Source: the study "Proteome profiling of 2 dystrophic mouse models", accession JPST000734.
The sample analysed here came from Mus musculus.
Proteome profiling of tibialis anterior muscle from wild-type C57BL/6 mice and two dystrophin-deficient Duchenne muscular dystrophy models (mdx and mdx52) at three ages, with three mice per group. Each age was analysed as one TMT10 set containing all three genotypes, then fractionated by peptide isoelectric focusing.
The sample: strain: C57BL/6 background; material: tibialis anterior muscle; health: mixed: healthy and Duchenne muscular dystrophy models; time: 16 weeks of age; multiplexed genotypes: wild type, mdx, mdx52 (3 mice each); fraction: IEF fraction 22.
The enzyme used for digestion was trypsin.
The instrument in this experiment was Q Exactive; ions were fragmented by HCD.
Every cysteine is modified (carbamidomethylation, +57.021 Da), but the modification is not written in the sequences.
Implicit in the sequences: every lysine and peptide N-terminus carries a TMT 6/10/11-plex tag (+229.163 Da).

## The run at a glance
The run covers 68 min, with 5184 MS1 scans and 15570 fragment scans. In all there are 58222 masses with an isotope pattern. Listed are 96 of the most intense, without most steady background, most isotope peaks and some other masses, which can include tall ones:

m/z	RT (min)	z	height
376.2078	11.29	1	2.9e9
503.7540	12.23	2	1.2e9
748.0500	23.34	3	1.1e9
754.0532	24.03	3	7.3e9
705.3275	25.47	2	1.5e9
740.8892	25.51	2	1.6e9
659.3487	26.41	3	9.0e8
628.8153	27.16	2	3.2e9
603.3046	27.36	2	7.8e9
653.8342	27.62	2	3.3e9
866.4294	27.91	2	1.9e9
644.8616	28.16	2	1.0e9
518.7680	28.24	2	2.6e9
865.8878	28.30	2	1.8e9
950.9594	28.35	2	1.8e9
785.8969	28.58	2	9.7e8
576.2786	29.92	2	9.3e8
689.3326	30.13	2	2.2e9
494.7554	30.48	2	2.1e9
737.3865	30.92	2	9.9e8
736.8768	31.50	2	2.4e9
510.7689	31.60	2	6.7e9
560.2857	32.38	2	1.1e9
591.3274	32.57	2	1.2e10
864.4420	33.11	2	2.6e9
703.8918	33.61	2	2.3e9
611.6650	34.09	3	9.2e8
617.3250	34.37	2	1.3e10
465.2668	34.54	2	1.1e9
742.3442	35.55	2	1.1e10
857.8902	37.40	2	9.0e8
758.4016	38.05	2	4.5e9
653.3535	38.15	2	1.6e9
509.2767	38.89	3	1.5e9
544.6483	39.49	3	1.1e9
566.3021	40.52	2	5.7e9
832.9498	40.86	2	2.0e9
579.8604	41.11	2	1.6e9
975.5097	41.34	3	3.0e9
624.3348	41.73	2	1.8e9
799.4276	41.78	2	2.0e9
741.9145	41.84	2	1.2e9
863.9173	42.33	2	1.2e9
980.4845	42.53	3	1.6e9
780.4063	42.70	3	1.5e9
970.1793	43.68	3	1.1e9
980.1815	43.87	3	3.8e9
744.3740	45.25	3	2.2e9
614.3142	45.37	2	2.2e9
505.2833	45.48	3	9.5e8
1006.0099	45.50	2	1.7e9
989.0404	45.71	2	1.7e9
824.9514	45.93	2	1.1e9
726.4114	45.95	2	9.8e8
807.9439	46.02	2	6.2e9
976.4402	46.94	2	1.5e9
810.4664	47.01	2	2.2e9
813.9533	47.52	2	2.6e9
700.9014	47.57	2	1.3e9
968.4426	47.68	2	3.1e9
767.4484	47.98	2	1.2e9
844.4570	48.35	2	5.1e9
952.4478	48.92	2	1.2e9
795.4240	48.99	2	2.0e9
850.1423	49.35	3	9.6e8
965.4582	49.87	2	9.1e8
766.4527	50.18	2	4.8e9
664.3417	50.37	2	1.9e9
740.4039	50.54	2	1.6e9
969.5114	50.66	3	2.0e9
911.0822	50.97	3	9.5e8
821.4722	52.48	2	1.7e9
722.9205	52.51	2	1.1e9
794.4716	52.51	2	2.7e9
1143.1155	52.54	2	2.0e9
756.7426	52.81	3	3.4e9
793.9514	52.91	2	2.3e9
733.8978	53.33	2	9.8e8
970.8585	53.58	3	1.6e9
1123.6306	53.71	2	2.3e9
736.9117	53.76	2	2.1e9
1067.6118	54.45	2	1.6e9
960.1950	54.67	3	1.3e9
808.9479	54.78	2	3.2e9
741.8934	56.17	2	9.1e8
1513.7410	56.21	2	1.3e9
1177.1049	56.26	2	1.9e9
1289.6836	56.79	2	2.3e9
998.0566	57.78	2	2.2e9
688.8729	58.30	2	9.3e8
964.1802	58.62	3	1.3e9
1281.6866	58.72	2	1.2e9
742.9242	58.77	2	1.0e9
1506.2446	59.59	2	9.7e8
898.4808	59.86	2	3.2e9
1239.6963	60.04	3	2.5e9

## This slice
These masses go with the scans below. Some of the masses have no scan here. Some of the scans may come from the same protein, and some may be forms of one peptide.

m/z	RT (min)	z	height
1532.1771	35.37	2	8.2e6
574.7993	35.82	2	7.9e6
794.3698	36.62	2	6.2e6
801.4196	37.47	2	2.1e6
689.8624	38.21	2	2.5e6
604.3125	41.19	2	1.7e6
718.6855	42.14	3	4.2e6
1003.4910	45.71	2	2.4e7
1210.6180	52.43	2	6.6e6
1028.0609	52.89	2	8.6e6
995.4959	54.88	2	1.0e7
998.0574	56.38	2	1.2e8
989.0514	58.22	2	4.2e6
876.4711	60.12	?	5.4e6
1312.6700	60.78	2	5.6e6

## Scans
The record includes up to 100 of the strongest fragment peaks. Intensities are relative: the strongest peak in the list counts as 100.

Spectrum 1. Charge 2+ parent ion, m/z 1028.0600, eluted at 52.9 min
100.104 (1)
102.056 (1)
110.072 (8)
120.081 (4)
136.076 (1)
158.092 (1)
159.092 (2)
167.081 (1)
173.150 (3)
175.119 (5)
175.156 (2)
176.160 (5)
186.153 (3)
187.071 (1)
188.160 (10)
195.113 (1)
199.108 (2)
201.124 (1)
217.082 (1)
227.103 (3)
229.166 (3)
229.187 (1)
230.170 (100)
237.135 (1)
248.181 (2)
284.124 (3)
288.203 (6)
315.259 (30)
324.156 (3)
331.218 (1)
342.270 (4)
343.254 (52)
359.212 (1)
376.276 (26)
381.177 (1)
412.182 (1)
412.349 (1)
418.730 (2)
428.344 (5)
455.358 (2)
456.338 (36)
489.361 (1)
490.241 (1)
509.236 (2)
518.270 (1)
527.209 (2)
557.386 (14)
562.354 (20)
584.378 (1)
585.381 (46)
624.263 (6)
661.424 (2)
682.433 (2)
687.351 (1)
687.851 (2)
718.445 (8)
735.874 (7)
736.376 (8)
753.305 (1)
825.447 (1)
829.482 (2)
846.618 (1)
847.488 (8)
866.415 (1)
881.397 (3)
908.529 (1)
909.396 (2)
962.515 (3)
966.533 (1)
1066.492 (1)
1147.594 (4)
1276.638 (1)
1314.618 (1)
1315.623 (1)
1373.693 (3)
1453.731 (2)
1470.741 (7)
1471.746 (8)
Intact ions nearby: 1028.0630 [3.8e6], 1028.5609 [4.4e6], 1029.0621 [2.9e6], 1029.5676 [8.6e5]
Explained peaks:
376.276	y1
562.354	y2
661.424	y3
718.445	y4
847.488	y5
962.515	y6
1147.594	y8
1276.638	y9
1373.693	y10
687.351	y10 2+
1470.741	y11
735.874	y11 2+
343.254	b1
456.338	b2
585.381	b3
682.433	b4
908.529	b6
829.482	y5-H2O
315.259	a1
428.344	a2
557.386	a3
187.071	int. EG
195.113	int. PP
199.108	int. EP-CO
227.103	int. EP
284.124	int. PEG
324.156	int. EPP
381.177	int. PPEG
412.182	int. PEGQ
509.236	int. PPEGQ
527.209	int. PEGQD
624.263	int. PPEGQD
102.056	E immonium
159.092	W immonium
230.170	tag ion
736.376	y11 2+ M+1
1471.746	y11 M+1
Peptide matches:
1. ILEPPEGQDEGVWK, confident, 99%
From: MOB-like protein phocein (Mob4, Q6PEB6)

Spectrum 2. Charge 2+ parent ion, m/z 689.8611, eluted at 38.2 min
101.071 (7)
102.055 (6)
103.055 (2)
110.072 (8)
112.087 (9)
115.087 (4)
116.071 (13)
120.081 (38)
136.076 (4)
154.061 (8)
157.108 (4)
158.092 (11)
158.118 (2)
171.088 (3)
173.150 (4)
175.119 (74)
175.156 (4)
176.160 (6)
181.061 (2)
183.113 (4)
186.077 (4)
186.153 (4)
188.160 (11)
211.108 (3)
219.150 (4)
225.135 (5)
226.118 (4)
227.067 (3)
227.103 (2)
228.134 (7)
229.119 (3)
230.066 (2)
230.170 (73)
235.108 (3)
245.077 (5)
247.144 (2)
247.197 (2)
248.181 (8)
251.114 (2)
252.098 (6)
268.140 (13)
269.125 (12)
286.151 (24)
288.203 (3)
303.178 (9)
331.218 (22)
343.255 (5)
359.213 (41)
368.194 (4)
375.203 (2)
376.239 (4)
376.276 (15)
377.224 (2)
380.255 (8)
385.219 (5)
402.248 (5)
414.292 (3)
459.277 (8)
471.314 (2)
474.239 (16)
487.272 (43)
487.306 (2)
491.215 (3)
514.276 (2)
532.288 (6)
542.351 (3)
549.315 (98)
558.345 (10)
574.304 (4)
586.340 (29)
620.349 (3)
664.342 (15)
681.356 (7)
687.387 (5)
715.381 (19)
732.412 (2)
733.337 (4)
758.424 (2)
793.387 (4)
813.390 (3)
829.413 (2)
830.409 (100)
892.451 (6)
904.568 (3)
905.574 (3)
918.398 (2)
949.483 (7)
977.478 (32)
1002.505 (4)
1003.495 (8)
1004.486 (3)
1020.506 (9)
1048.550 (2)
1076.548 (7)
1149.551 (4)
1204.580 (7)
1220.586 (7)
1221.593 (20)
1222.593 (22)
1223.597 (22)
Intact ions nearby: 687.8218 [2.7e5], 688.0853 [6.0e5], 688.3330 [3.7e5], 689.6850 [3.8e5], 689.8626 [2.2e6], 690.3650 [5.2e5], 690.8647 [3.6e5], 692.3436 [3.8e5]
Explained peaks:
175.119	y1
303.178	y2
402.248	y3
549.315	y4
664.342	y5
793.387	y6
892.451	y7
1020.506	y8
359.213	b1
487.272	b2
586.340	b3
715.381	b4
830.409	b5
977.478	b6
1076.548	b7
157.108	y1-H2O
158.092	y1-NH3
286.151	y2-NH3
385.219	y3-NH3
532.288	y4-NH3
1002.505	y8-H2O
813.390	b5-NH3
331.218	a1
459.277	a2
558.345	a3
687.387	a4
949.483	a6
1048.550	a7
211.108	int. VE-H2O
219.150	int. FV-CO
227.067	int. ED-H2O
228.134	int. QV
229.119	int. VE
245.077	int. ED
247.144	int. FV
375.203	int. FVQ
491.215	int. VEDF
101.071	Q immonium
102.055	E immonium
112.087	R-NH3 immonium
120.081	F immonium
230.170	tag ion
Peptide matches:
1. EQVEDFVQR, confident, 99%
From: Chromodomain-helicase-DNA-binding protein 1-like (Chd1l, Q9CXF7)

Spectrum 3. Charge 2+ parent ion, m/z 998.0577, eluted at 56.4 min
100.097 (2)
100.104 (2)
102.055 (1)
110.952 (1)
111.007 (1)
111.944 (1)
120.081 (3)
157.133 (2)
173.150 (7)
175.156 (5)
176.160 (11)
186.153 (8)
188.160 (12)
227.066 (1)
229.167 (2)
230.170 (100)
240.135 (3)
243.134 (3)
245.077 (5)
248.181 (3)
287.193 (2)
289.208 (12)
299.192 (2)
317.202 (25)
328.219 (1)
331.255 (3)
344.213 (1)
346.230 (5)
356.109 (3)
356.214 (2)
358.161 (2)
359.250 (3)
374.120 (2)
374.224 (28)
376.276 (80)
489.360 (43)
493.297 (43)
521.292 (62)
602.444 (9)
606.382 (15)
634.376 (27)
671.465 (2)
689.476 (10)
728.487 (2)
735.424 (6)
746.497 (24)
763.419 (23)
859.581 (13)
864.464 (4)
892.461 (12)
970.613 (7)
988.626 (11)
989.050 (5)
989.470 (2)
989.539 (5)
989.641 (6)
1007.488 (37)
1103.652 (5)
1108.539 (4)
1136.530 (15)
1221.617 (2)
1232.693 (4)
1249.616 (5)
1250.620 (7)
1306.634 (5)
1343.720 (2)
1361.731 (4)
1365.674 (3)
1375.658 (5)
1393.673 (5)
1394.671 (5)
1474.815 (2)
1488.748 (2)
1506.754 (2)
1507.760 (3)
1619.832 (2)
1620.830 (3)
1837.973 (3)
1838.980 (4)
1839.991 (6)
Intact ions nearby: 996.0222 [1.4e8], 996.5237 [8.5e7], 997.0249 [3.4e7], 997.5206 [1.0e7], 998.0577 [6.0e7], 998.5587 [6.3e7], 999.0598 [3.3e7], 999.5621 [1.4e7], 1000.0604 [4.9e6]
Explained peaks:
376.276	y1
489.360	y2
602.444	y3
689.476	y4
746.497	y5
859.581	y6
988.626	y7
1103.652	y8
1232.693	y9
1361.731	y10
1474.815	y11
317.202	b1
374.224	b2
521.292	b3
634.376	b4
763.419	b5
892.461	b6
1007.488	b7
1136.530	b8
1249.616	b9
1306.634	b10
1393.673	b11
1506.754	b12
1619.832	b13
359.250	y1-NH3
671.465	y4-H2O
728.487	y5-H2O
970.613	y7-H2O
1343.720	y10-H2O
356.214	b2-H2O
989.470	b7-H2O
1375.658	b11-H2O
1488.748	b12-H2O
289.208	a1
346.230	a2
493.297	a3
606.382	a4
735.424	a5
864.464	a6
1108.539	a8
1221.617	a9
1365.674	a11
989.050	prec-H2O 2+
989.539	prec-NH3 2+
227.066	int. ED-H2O
243.134	int. IE
245.077	int. ED
356.109	int. EED-H2O
358.161	int. DEL
374.120	int. EED
102.055	E immonium
120.081	F immonium
230.170	tag ion
1250.620	b9 M+1
1394.671	b11 M+1
1507.760	b12 M+1
1620.830	b13 M+1
Peptide matches:
1. SGFIEEDELGSILK, confident, 99%
From: Parvalbumin alpha (Pvalb, P32848)

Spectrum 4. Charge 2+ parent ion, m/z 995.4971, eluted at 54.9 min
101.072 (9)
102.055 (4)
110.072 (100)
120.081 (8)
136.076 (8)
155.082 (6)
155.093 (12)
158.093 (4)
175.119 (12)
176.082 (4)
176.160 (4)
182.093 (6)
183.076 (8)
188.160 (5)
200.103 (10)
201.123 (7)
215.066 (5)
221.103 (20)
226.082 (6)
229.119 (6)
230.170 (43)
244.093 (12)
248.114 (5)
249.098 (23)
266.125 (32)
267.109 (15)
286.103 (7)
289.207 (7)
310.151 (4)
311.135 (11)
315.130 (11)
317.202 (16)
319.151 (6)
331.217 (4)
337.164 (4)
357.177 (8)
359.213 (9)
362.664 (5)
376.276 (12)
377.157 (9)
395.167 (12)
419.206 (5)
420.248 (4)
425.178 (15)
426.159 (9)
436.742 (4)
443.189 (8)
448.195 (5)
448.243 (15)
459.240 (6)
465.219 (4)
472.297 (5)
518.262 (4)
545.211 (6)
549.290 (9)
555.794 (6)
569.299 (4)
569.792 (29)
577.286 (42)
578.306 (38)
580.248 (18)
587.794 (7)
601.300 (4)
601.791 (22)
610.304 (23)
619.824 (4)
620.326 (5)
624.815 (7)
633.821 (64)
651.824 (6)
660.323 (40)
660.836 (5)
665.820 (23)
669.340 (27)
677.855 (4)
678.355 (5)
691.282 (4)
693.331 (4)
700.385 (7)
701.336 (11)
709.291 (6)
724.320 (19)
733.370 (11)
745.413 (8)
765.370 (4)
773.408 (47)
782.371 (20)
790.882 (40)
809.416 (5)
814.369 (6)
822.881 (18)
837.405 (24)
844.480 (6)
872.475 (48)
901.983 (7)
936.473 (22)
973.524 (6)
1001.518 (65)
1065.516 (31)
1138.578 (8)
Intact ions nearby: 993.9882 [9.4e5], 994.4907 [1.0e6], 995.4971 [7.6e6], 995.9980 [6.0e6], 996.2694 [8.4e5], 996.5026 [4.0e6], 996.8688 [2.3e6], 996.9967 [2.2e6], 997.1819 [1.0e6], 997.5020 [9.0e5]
Explained peaks:
317.202	b1
448.243	b2
577.286	b3
724.320	b4
837.405	b5
936.473	b6
1065.516	b7
601.791	b8 2+
665.820	b9 2+
701.336	b10 2+
765.370	b11 2+
822.881	b12 2+
102.055	y1-H2O
660.323	b4-CH4SO
773.408	b5-CH4SO
872.475	b6-CH4SO
1001.518	b7-CH4SO
1138.578	b8-CH4SO
814.369	b12-NH3 2+
289.207	a1
420.248	a2
549.290	a3
315.130	int. AQD
337.164	int. HQA
357.177	int. QDI
377.157	int. EHQ-H2O
395.167	int. EHQ
443.189	int. QAQD
465.219	int. HQAQ
101.072	Q immonium
110.072	H immonium
230.170	tag ion
Peptide matches:
1. SMEM[Oxidation]LVEHQAQDILT, confident, 99%
From: 26S proteasome non-ATPase regulatory subunit 13 (Psmd13, Q9WVJ2)

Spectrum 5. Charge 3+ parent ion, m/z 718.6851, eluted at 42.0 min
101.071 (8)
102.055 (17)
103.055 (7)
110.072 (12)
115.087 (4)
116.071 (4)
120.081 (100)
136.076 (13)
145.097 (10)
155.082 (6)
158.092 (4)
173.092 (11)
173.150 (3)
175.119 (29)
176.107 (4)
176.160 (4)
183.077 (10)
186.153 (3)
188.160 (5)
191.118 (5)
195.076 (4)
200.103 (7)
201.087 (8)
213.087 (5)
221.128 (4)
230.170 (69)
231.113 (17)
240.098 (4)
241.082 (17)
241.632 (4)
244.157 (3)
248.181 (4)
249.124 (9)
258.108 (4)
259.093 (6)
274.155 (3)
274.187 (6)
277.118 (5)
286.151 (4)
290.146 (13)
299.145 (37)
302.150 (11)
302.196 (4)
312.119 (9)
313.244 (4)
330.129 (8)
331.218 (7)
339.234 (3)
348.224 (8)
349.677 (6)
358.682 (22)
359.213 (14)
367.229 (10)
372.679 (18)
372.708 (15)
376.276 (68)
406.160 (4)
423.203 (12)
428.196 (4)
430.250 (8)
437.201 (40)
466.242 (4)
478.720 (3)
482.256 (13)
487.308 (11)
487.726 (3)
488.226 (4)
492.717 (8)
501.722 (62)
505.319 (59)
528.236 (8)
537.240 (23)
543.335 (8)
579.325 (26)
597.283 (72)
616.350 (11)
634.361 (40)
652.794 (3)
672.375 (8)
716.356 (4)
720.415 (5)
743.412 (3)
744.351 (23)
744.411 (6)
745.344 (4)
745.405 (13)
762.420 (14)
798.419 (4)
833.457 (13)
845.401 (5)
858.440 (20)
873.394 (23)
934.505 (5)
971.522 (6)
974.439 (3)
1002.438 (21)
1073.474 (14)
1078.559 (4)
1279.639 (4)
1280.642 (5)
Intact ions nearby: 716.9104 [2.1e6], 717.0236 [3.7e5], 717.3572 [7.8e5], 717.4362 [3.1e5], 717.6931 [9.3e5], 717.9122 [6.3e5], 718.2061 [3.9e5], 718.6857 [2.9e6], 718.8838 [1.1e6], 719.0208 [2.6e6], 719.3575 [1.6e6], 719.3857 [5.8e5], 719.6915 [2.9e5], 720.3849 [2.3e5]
Explained peaks:
376.276	y1
505.319	y2
634.361	y3
762.420	y4
833.457	y5
934.505	y6
367.229	b1
482.256	b2
241.632	b2 2+
597.283	b3
299.145	b3 2+
744.351	b4
372.679	b4 2+
873.394	b5
437.201	b5 2+
1002.438	b6
501.722	b6 2+
1073.474	b7
537.240	b7 2+
487.308	y2-H2O
244.157	y2-H2O 2+
616.350	y3-H2O
744.411	y4-H2O
372.708	y4-H2O 2+
428.196	b5-H2O 2+
492.717	b6-H2O 2+
528.236	b7-H2O 2+
339.234	a1
716.356	a4
845.401	a5
974.439	a6
145.097	int. TA-CO
155.082	int. TA-H2O
173.092	int. TA
183.077	int. EA-H2O
200.103	int. AQ
201.087	int. EA
221.128	int. FT-CO
231.113	int. FT-H2O
240.098	int. QE-H2O
241.082	int. EE-H2O
249.124	int. FT
258.108	int. QE
259.093	int. EE
277.118	int. FE
312.119	int. EEA-H2O
330.129	int. EEA
406.160	int. FEE
101.071	Q immonium
102.055	E immonium
110.072	H immonium
120.081	F immonium
230.170	tag ion
Peptide matches:
1. HDDFEEAFTAQEEK, confident, 99%
From: Spectrin alpha chain, erythrocytic 1 (Spta1, P08032)

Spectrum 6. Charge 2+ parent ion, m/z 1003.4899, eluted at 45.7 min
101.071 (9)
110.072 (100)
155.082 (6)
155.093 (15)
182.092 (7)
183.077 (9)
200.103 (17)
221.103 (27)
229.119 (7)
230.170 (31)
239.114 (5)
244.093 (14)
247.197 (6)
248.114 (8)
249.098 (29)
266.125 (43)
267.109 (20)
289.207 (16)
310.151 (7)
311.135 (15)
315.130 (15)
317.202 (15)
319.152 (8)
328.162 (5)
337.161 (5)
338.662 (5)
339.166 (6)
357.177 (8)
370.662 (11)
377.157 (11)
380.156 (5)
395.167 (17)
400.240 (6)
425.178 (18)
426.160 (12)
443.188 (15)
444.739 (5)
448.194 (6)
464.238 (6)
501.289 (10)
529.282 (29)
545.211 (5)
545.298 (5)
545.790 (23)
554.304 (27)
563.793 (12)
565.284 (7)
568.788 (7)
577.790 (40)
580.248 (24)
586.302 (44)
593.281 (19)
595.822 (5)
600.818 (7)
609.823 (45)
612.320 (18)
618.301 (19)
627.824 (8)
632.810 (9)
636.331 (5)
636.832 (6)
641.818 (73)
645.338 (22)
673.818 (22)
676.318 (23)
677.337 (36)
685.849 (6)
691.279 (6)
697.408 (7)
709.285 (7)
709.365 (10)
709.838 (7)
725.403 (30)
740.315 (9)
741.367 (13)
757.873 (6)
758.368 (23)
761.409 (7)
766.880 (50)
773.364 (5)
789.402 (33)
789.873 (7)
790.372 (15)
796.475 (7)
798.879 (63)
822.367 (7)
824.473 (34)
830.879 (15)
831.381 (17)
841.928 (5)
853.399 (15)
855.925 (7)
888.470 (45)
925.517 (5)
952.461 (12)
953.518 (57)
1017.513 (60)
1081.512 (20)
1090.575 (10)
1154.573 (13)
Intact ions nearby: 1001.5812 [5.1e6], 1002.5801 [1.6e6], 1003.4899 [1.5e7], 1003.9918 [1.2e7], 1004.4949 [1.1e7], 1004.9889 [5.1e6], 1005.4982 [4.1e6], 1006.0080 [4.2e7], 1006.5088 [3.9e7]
Relative to scan 4, the neutral mass is about 15.99 Da heavier. Recurring here: that scan's b1. Shifted by that mass: scan 4's b2 to 464.238, b3 to 593.281, b4 to 740.315, b5 to 853.399, b6 to 952.461.
Explained peaks:
317.202	b1
464.238	b2
593.281	b3
740.315	b4
853.399	b5
952.461	b6
1081.512	b7
673.818	b9 2+
773.364	b11 2+
830.879	b12 2+
568.788	y10-NH3 2+
400.240	b2-CH4SO
529.282	b3-CH4SO
676.318	b4-CH4SO
789.402	b5-CH4SO
888.470	b6-CH4SO
1017.513	b7-CH4SO
1154.573	b8-CH4SO
822.367	b12-NH3 2+
289.207	a1
565.284	a3
101.071	Q immonium
110.072	H immonium
230.170	tag ion
831.381	b12 2+ M+1
Peptide matches:
1. SM[Oxidation]EM[Oxidation]LVEHQAQDILT, confident, 98%
From: 26S proteasome non-ATPase regulatory subunit 13 (Psmd13, Q9WVJ2)

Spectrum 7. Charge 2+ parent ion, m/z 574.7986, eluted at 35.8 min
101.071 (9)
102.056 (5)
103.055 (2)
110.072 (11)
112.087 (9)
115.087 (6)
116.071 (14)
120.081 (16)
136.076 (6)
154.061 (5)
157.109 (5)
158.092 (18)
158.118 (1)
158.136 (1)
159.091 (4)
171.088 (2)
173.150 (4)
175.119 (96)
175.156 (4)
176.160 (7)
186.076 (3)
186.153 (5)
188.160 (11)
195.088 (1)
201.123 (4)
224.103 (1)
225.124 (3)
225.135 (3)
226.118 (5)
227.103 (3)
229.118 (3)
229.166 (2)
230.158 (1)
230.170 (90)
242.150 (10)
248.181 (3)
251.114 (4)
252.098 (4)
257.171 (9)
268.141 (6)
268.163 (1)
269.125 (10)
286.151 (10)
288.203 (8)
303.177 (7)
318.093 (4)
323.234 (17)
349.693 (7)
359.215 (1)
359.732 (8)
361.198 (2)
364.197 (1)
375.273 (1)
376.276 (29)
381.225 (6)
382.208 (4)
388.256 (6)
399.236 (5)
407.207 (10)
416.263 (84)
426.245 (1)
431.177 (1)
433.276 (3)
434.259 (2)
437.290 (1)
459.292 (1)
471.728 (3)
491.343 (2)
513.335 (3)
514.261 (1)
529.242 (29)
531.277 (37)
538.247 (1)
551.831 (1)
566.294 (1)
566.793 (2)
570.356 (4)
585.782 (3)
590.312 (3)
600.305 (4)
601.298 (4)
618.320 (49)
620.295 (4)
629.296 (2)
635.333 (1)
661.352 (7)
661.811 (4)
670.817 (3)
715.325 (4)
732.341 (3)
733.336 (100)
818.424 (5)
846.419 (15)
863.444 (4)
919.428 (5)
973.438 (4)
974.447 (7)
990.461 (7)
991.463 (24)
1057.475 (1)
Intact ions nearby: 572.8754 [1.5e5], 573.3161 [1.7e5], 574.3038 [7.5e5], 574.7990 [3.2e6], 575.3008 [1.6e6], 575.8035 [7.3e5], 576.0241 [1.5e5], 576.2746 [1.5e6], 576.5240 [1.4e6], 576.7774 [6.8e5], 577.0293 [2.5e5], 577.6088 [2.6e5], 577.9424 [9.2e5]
Explained peaks:
175.119	y1
303.177	y2
416.263	y3
531.277	b2
733.336	b4
846.419	b5
157.109	y1-H2O
158.092	y1-NH3
286.151	y2-NH3
399.236	y3-NH3
514.261	y4-NH3
601.298	y5-NH3
715.325	b4-H2O
388.256	a1
590.312	a3
818.424	a5
201.123	int. DL-CO
229.118	int. DL
242.150	int. LQ
318.093	int. DSD
431.177	int. DSDL
101.071	Q immonium
112.087	R-NH3 immonium
159.091	W immonium
230.170	tag ion
Peptide matches:
1. WDSDLQR, confident, 98%
From: GPI-anchor transamidase component PIGT (Pigt, Q8BXQ2)

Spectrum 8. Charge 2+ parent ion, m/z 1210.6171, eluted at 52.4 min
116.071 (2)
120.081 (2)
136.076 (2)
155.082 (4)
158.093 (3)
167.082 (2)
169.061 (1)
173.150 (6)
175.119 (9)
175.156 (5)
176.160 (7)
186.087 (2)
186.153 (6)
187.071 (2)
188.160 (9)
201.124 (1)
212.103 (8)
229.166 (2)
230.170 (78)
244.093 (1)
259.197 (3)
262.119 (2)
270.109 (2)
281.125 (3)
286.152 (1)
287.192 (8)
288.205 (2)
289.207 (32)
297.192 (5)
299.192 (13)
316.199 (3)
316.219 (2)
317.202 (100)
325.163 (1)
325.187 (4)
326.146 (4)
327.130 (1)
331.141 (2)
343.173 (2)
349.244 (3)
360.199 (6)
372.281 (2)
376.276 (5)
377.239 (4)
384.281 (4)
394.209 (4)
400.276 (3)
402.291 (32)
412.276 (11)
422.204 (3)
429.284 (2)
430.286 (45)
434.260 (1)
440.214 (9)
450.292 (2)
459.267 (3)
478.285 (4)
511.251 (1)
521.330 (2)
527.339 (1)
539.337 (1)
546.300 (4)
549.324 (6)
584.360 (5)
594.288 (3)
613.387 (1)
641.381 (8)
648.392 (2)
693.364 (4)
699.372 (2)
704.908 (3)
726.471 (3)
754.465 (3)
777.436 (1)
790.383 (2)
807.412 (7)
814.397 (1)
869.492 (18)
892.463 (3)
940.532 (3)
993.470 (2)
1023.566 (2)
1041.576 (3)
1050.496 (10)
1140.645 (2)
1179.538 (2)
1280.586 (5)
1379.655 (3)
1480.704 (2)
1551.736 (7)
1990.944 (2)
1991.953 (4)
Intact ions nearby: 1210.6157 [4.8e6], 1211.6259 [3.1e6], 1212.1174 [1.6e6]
Explained peaks:
175.119	y1
360.199	y3
459.267	y4
546.300	y5
693.364	y6
807.412	y7
993.470	y9
1050.496	y10
1179.538	y11
1280.586	y12
1379.655	y13
1480.704	y14
1551.736	y15
1990.944	y20
317.202	b1
430.286	b2
527.339	b3
584.360	b4
641.381	b5
754.465	b6
869.492	b7
940.532	b8
1041.576	b9
1140.645	b10
158.093	y1-NH3
286.152	y2-NH3
343.173	y3-NH3
790.383	y7-NH3
412.276	b2-H2O
1023.566	b9-H2O
289.207	a1
402.291	a2
613.387	a5
726.471	a6
155.082	int. PG
186.087	int. GQ
187.071	int. DA
201.124	int. TV
212.103	int. PGG
244.093	int. EN
262.119	int. NF
325.187	int. LPGG
440.214	int. PGGLD
511.251	int. PGGLDA
120.081	F immonium
230.170	tag ion
1991.953	y20 M+1
Peptide matches:
1. SLPGGLDATVTEGGENFSVGQR, confident, 99%
From: ATP-binding cassette sub-family C member 9 (Abcc9, P70170)

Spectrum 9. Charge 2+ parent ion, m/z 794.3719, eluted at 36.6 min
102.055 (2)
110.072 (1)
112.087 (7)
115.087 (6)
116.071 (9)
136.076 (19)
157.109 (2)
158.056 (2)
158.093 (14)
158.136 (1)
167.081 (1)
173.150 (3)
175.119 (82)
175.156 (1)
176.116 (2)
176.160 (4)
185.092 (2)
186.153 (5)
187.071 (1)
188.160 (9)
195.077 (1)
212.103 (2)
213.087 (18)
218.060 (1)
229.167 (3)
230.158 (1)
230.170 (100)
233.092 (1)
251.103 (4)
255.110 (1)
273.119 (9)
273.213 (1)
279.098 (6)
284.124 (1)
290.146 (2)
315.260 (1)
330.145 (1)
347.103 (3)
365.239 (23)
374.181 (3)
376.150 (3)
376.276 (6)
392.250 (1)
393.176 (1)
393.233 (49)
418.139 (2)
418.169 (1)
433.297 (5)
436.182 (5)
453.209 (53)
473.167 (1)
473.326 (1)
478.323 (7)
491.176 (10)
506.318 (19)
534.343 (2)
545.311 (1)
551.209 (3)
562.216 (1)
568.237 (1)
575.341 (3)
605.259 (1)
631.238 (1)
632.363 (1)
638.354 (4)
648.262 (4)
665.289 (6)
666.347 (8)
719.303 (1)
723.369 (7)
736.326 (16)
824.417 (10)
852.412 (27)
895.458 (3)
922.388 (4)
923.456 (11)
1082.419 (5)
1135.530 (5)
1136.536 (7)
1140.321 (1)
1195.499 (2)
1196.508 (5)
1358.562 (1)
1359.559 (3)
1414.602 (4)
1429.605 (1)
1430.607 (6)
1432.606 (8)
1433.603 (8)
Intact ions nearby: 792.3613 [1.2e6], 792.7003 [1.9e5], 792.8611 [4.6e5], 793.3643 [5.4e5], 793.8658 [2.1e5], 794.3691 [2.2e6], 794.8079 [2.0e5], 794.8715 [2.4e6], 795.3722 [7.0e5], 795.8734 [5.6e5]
Explained peaks:
175.119	y1
290.146	y2
453.209	y3
568.237	y4
665.289	y5
736.326	y6
922.388	y8
1082.419	y9
1195.499	y10
393.233	b1
506.318	b2
666.347	b3
723.369	b4
852.412	b5
923.456	b6
1135.530	b8
157.109	y1-H2O
158.093	y1-NH3
273.119	y2-NH3
436.182	y3-NH3
551.209	y4-NH3
648.262	y5-NH3
719.303	y6-NH3
365.239	a1
478.323	a2
638.354	a3
824.417	a5
895.458	a6
185.092	int. PD-CO
187.071	int. GE
213.087	int. PD
218.060	int. CG
251.103	int. DY-CO
279.098	int. DY
284.124	int. APD
347.103	int. CGE
376.150	int. PDY
418.139	int. CGEA
491.176	int. PDYD
102.055	E immonium
112.087	R-NH3 immonium
136.076	Y immonium
230.170	tag ion
1136.536	b8 M+1
Peptide matches:
1. YICGEAPDYDR, confident, 99%
From: Glutathione S-transferase Mu 5 (Gstm5, P48774)

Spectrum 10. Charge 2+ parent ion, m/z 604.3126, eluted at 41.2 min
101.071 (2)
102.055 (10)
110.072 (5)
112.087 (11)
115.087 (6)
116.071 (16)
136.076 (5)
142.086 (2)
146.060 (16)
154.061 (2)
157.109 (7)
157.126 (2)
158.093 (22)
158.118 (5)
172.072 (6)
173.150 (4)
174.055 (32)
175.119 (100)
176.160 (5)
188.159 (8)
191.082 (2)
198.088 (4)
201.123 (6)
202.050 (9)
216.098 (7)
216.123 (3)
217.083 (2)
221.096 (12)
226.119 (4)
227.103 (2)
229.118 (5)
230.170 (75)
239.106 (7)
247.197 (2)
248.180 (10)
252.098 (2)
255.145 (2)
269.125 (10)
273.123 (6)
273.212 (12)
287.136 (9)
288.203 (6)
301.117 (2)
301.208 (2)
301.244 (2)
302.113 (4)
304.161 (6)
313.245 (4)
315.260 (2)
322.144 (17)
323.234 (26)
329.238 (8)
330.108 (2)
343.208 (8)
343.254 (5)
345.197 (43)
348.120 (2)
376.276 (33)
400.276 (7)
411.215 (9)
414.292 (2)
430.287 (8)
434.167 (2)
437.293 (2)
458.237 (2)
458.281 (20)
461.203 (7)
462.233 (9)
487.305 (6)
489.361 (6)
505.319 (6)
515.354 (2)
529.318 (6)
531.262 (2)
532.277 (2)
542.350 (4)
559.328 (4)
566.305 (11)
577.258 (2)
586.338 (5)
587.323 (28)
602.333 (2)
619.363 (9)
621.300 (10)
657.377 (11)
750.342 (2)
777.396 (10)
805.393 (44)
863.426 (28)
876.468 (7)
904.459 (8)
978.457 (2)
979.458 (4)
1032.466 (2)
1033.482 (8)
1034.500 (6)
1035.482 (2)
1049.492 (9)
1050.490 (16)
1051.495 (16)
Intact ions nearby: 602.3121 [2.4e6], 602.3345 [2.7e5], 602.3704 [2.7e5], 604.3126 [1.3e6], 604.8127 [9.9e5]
Explained peaks:
175.119	y1
304.161	y2
621.300	y4
750.342	y5
863.426	y6
345.197	b1
458.281	b2
587.323	b3
805.393	b4
904.459	b5
157.109	y1-H2O
158.093	y1-NH3
287.136	y2-NH3
430.287	a2
559.328	a3
777.396	a4
876.468	a5
461.203	int. LEW[Dioxidation]
102.055	E immonium
112.087	R-NH3 immonium
230.170	tag ion
Peptide matches:
1. DLEW[Dioxidation]VER, fairly confident, 90%
From: Probable rRNA-processing protein EBP2 (Ebna1bp2, Q9D903)

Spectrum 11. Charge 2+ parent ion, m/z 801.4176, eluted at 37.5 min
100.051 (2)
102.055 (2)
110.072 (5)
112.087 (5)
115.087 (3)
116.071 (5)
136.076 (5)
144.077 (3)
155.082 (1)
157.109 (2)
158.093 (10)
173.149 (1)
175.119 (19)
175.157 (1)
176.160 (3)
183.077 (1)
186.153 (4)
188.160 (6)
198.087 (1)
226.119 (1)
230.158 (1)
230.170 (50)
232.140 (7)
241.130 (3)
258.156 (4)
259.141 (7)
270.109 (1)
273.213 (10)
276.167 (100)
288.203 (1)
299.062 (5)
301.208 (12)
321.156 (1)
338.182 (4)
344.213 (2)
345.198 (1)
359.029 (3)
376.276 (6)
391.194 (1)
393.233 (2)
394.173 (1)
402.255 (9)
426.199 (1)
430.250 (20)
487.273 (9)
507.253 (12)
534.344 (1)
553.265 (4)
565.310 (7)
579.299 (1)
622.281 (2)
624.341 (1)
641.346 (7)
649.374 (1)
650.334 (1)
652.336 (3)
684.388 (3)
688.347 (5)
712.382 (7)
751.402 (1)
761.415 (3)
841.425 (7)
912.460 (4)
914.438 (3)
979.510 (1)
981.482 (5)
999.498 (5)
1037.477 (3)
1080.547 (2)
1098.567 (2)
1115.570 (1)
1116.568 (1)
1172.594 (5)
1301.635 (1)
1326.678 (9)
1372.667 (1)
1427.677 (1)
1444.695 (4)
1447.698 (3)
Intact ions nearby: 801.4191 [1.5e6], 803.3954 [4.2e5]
Explained peaks:
175.119	y1
276.167	y2
391.194	y3
761.415	y7
1115.570	y11
1172.594	y12
1301.635	y13
301.208	b1
430.250	b2
487.273	b3
641.346	b5
712.382	b6
841.425	b7
912.460	b8
999.498	b9
1098.567	b10
1326.678	b12
157.109	y1-H2O
158.093	y1-NH3
258.156	y2-H2O
259.141	y2-NH3
981.482	b9-H2O
1080.547	b10-H2O
273.213	a1
402.255	a2
684.388	a6
155.082	int. GP
226.119	int. PGA
426.199	int. PGAEA
102.055	E immonium
112.087	R-NH3 immonium
230.170	tag ion
1116.568	y11 M+1
Peptide matches:
1. AEGPGAEASVLDTR, confident, 99%
From: Supervillin (Svil, Q8K4L3)
Probable second peptide in the scan: NTQDFSDINYR (2+), giving y2 338.182, y4 565.310, b4 688.347, y7 914.438, b7 1037.477

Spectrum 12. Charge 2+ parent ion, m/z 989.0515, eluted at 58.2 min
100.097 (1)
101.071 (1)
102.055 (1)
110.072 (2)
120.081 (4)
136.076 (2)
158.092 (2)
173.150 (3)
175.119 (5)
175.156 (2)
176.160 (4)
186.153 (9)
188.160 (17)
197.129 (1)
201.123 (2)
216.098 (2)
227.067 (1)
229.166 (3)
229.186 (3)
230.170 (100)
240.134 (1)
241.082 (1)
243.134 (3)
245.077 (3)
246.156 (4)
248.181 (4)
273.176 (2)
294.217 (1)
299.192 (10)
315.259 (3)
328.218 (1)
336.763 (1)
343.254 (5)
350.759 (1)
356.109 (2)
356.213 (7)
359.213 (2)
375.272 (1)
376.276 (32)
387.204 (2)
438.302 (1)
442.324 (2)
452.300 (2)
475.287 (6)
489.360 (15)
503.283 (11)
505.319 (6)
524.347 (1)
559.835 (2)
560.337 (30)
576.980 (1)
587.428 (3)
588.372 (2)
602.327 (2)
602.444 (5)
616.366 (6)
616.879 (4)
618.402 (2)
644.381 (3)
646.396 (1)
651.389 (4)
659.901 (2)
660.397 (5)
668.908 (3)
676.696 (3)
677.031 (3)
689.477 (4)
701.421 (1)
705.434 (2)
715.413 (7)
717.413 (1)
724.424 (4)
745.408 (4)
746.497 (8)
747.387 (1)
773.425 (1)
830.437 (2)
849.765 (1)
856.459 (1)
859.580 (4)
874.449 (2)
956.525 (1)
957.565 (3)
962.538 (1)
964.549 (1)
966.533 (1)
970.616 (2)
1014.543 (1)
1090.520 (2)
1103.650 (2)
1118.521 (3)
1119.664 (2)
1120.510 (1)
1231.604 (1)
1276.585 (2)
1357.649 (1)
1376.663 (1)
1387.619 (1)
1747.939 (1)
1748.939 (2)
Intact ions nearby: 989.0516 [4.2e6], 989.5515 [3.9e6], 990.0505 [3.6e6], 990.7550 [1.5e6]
Relative to scan 3, the neutral mass is about 18.01 Da lighter. Recurring here: scan 3's y1, y2, y3, y4, y5, y6 and y8. Moved by the same mass: that scan's b1 to 299.192, b2 to 356.213, b3 to 503.283, b4 to 616.366, b5 to 745.408.
Explained peaks:
376.276	y1
489.360	y2
602.444	y3
689.477	y4
746.497	y5
859.580	y6
1103.650	y8
299.192	b1
356.213	b2
503.283	b3
616.366	b4
745.408	b5
874.449	b6
1118.521	b8
1231.604	b9
970.616	y7-H2O
1357.649	b11-H2O
328.218	a2
475.287	a3
588.372	a4
717.413	a5
1090.520	a8
102.055	E immonium
120.081	F immonium
230.170	tag ion
Peptide matches:
1. S[Dehydrated]GFIEEDELGSILK, fairly confident, 90%
From: Parvalbumin alpha (Pvalb, P32848)

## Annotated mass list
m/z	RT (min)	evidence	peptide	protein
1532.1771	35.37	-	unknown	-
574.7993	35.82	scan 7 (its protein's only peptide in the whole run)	WDSDLQR	Pigt (rests on one peptide)
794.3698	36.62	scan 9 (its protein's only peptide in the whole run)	YICGEAPDYDR	Gstm5 (rests on one peptide)
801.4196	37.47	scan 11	AEGPGAEASVLDTR	Svil
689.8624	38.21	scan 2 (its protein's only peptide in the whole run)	EQVEDFVQR	Chd1l (rests on one peptide)
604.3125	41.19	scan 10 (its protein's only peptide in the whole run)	DLEW[Dioxidation]VER	Ebna1bp2 (rests on one peptide)
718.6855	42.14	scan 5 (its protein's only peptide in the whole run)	HDDFEEAFTAQEEK	Spta1 (rests on one peptide)
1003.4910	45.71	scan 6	SM[Oxidation]EM[Oxidation]LVEHQAQDILT	Psmd13
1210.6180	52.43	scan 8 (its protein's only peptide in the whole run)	SLPGGLDATVTEGGENFSVGQR	Abcc9 (rests on one peptide)
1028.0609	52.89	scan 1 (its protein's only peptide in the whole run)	ILEPPEGQDEGVWK	Mob4 (rests on one peptide)
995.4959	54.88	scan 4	SMEM[Oxidation]LVEHQAQDILT	Psmd13
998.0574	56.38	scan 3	SGFIEEDELGSILK	Pvalb
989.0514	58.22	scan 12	S[Dehydrated]GFIEEDELGSILK	Pvalb
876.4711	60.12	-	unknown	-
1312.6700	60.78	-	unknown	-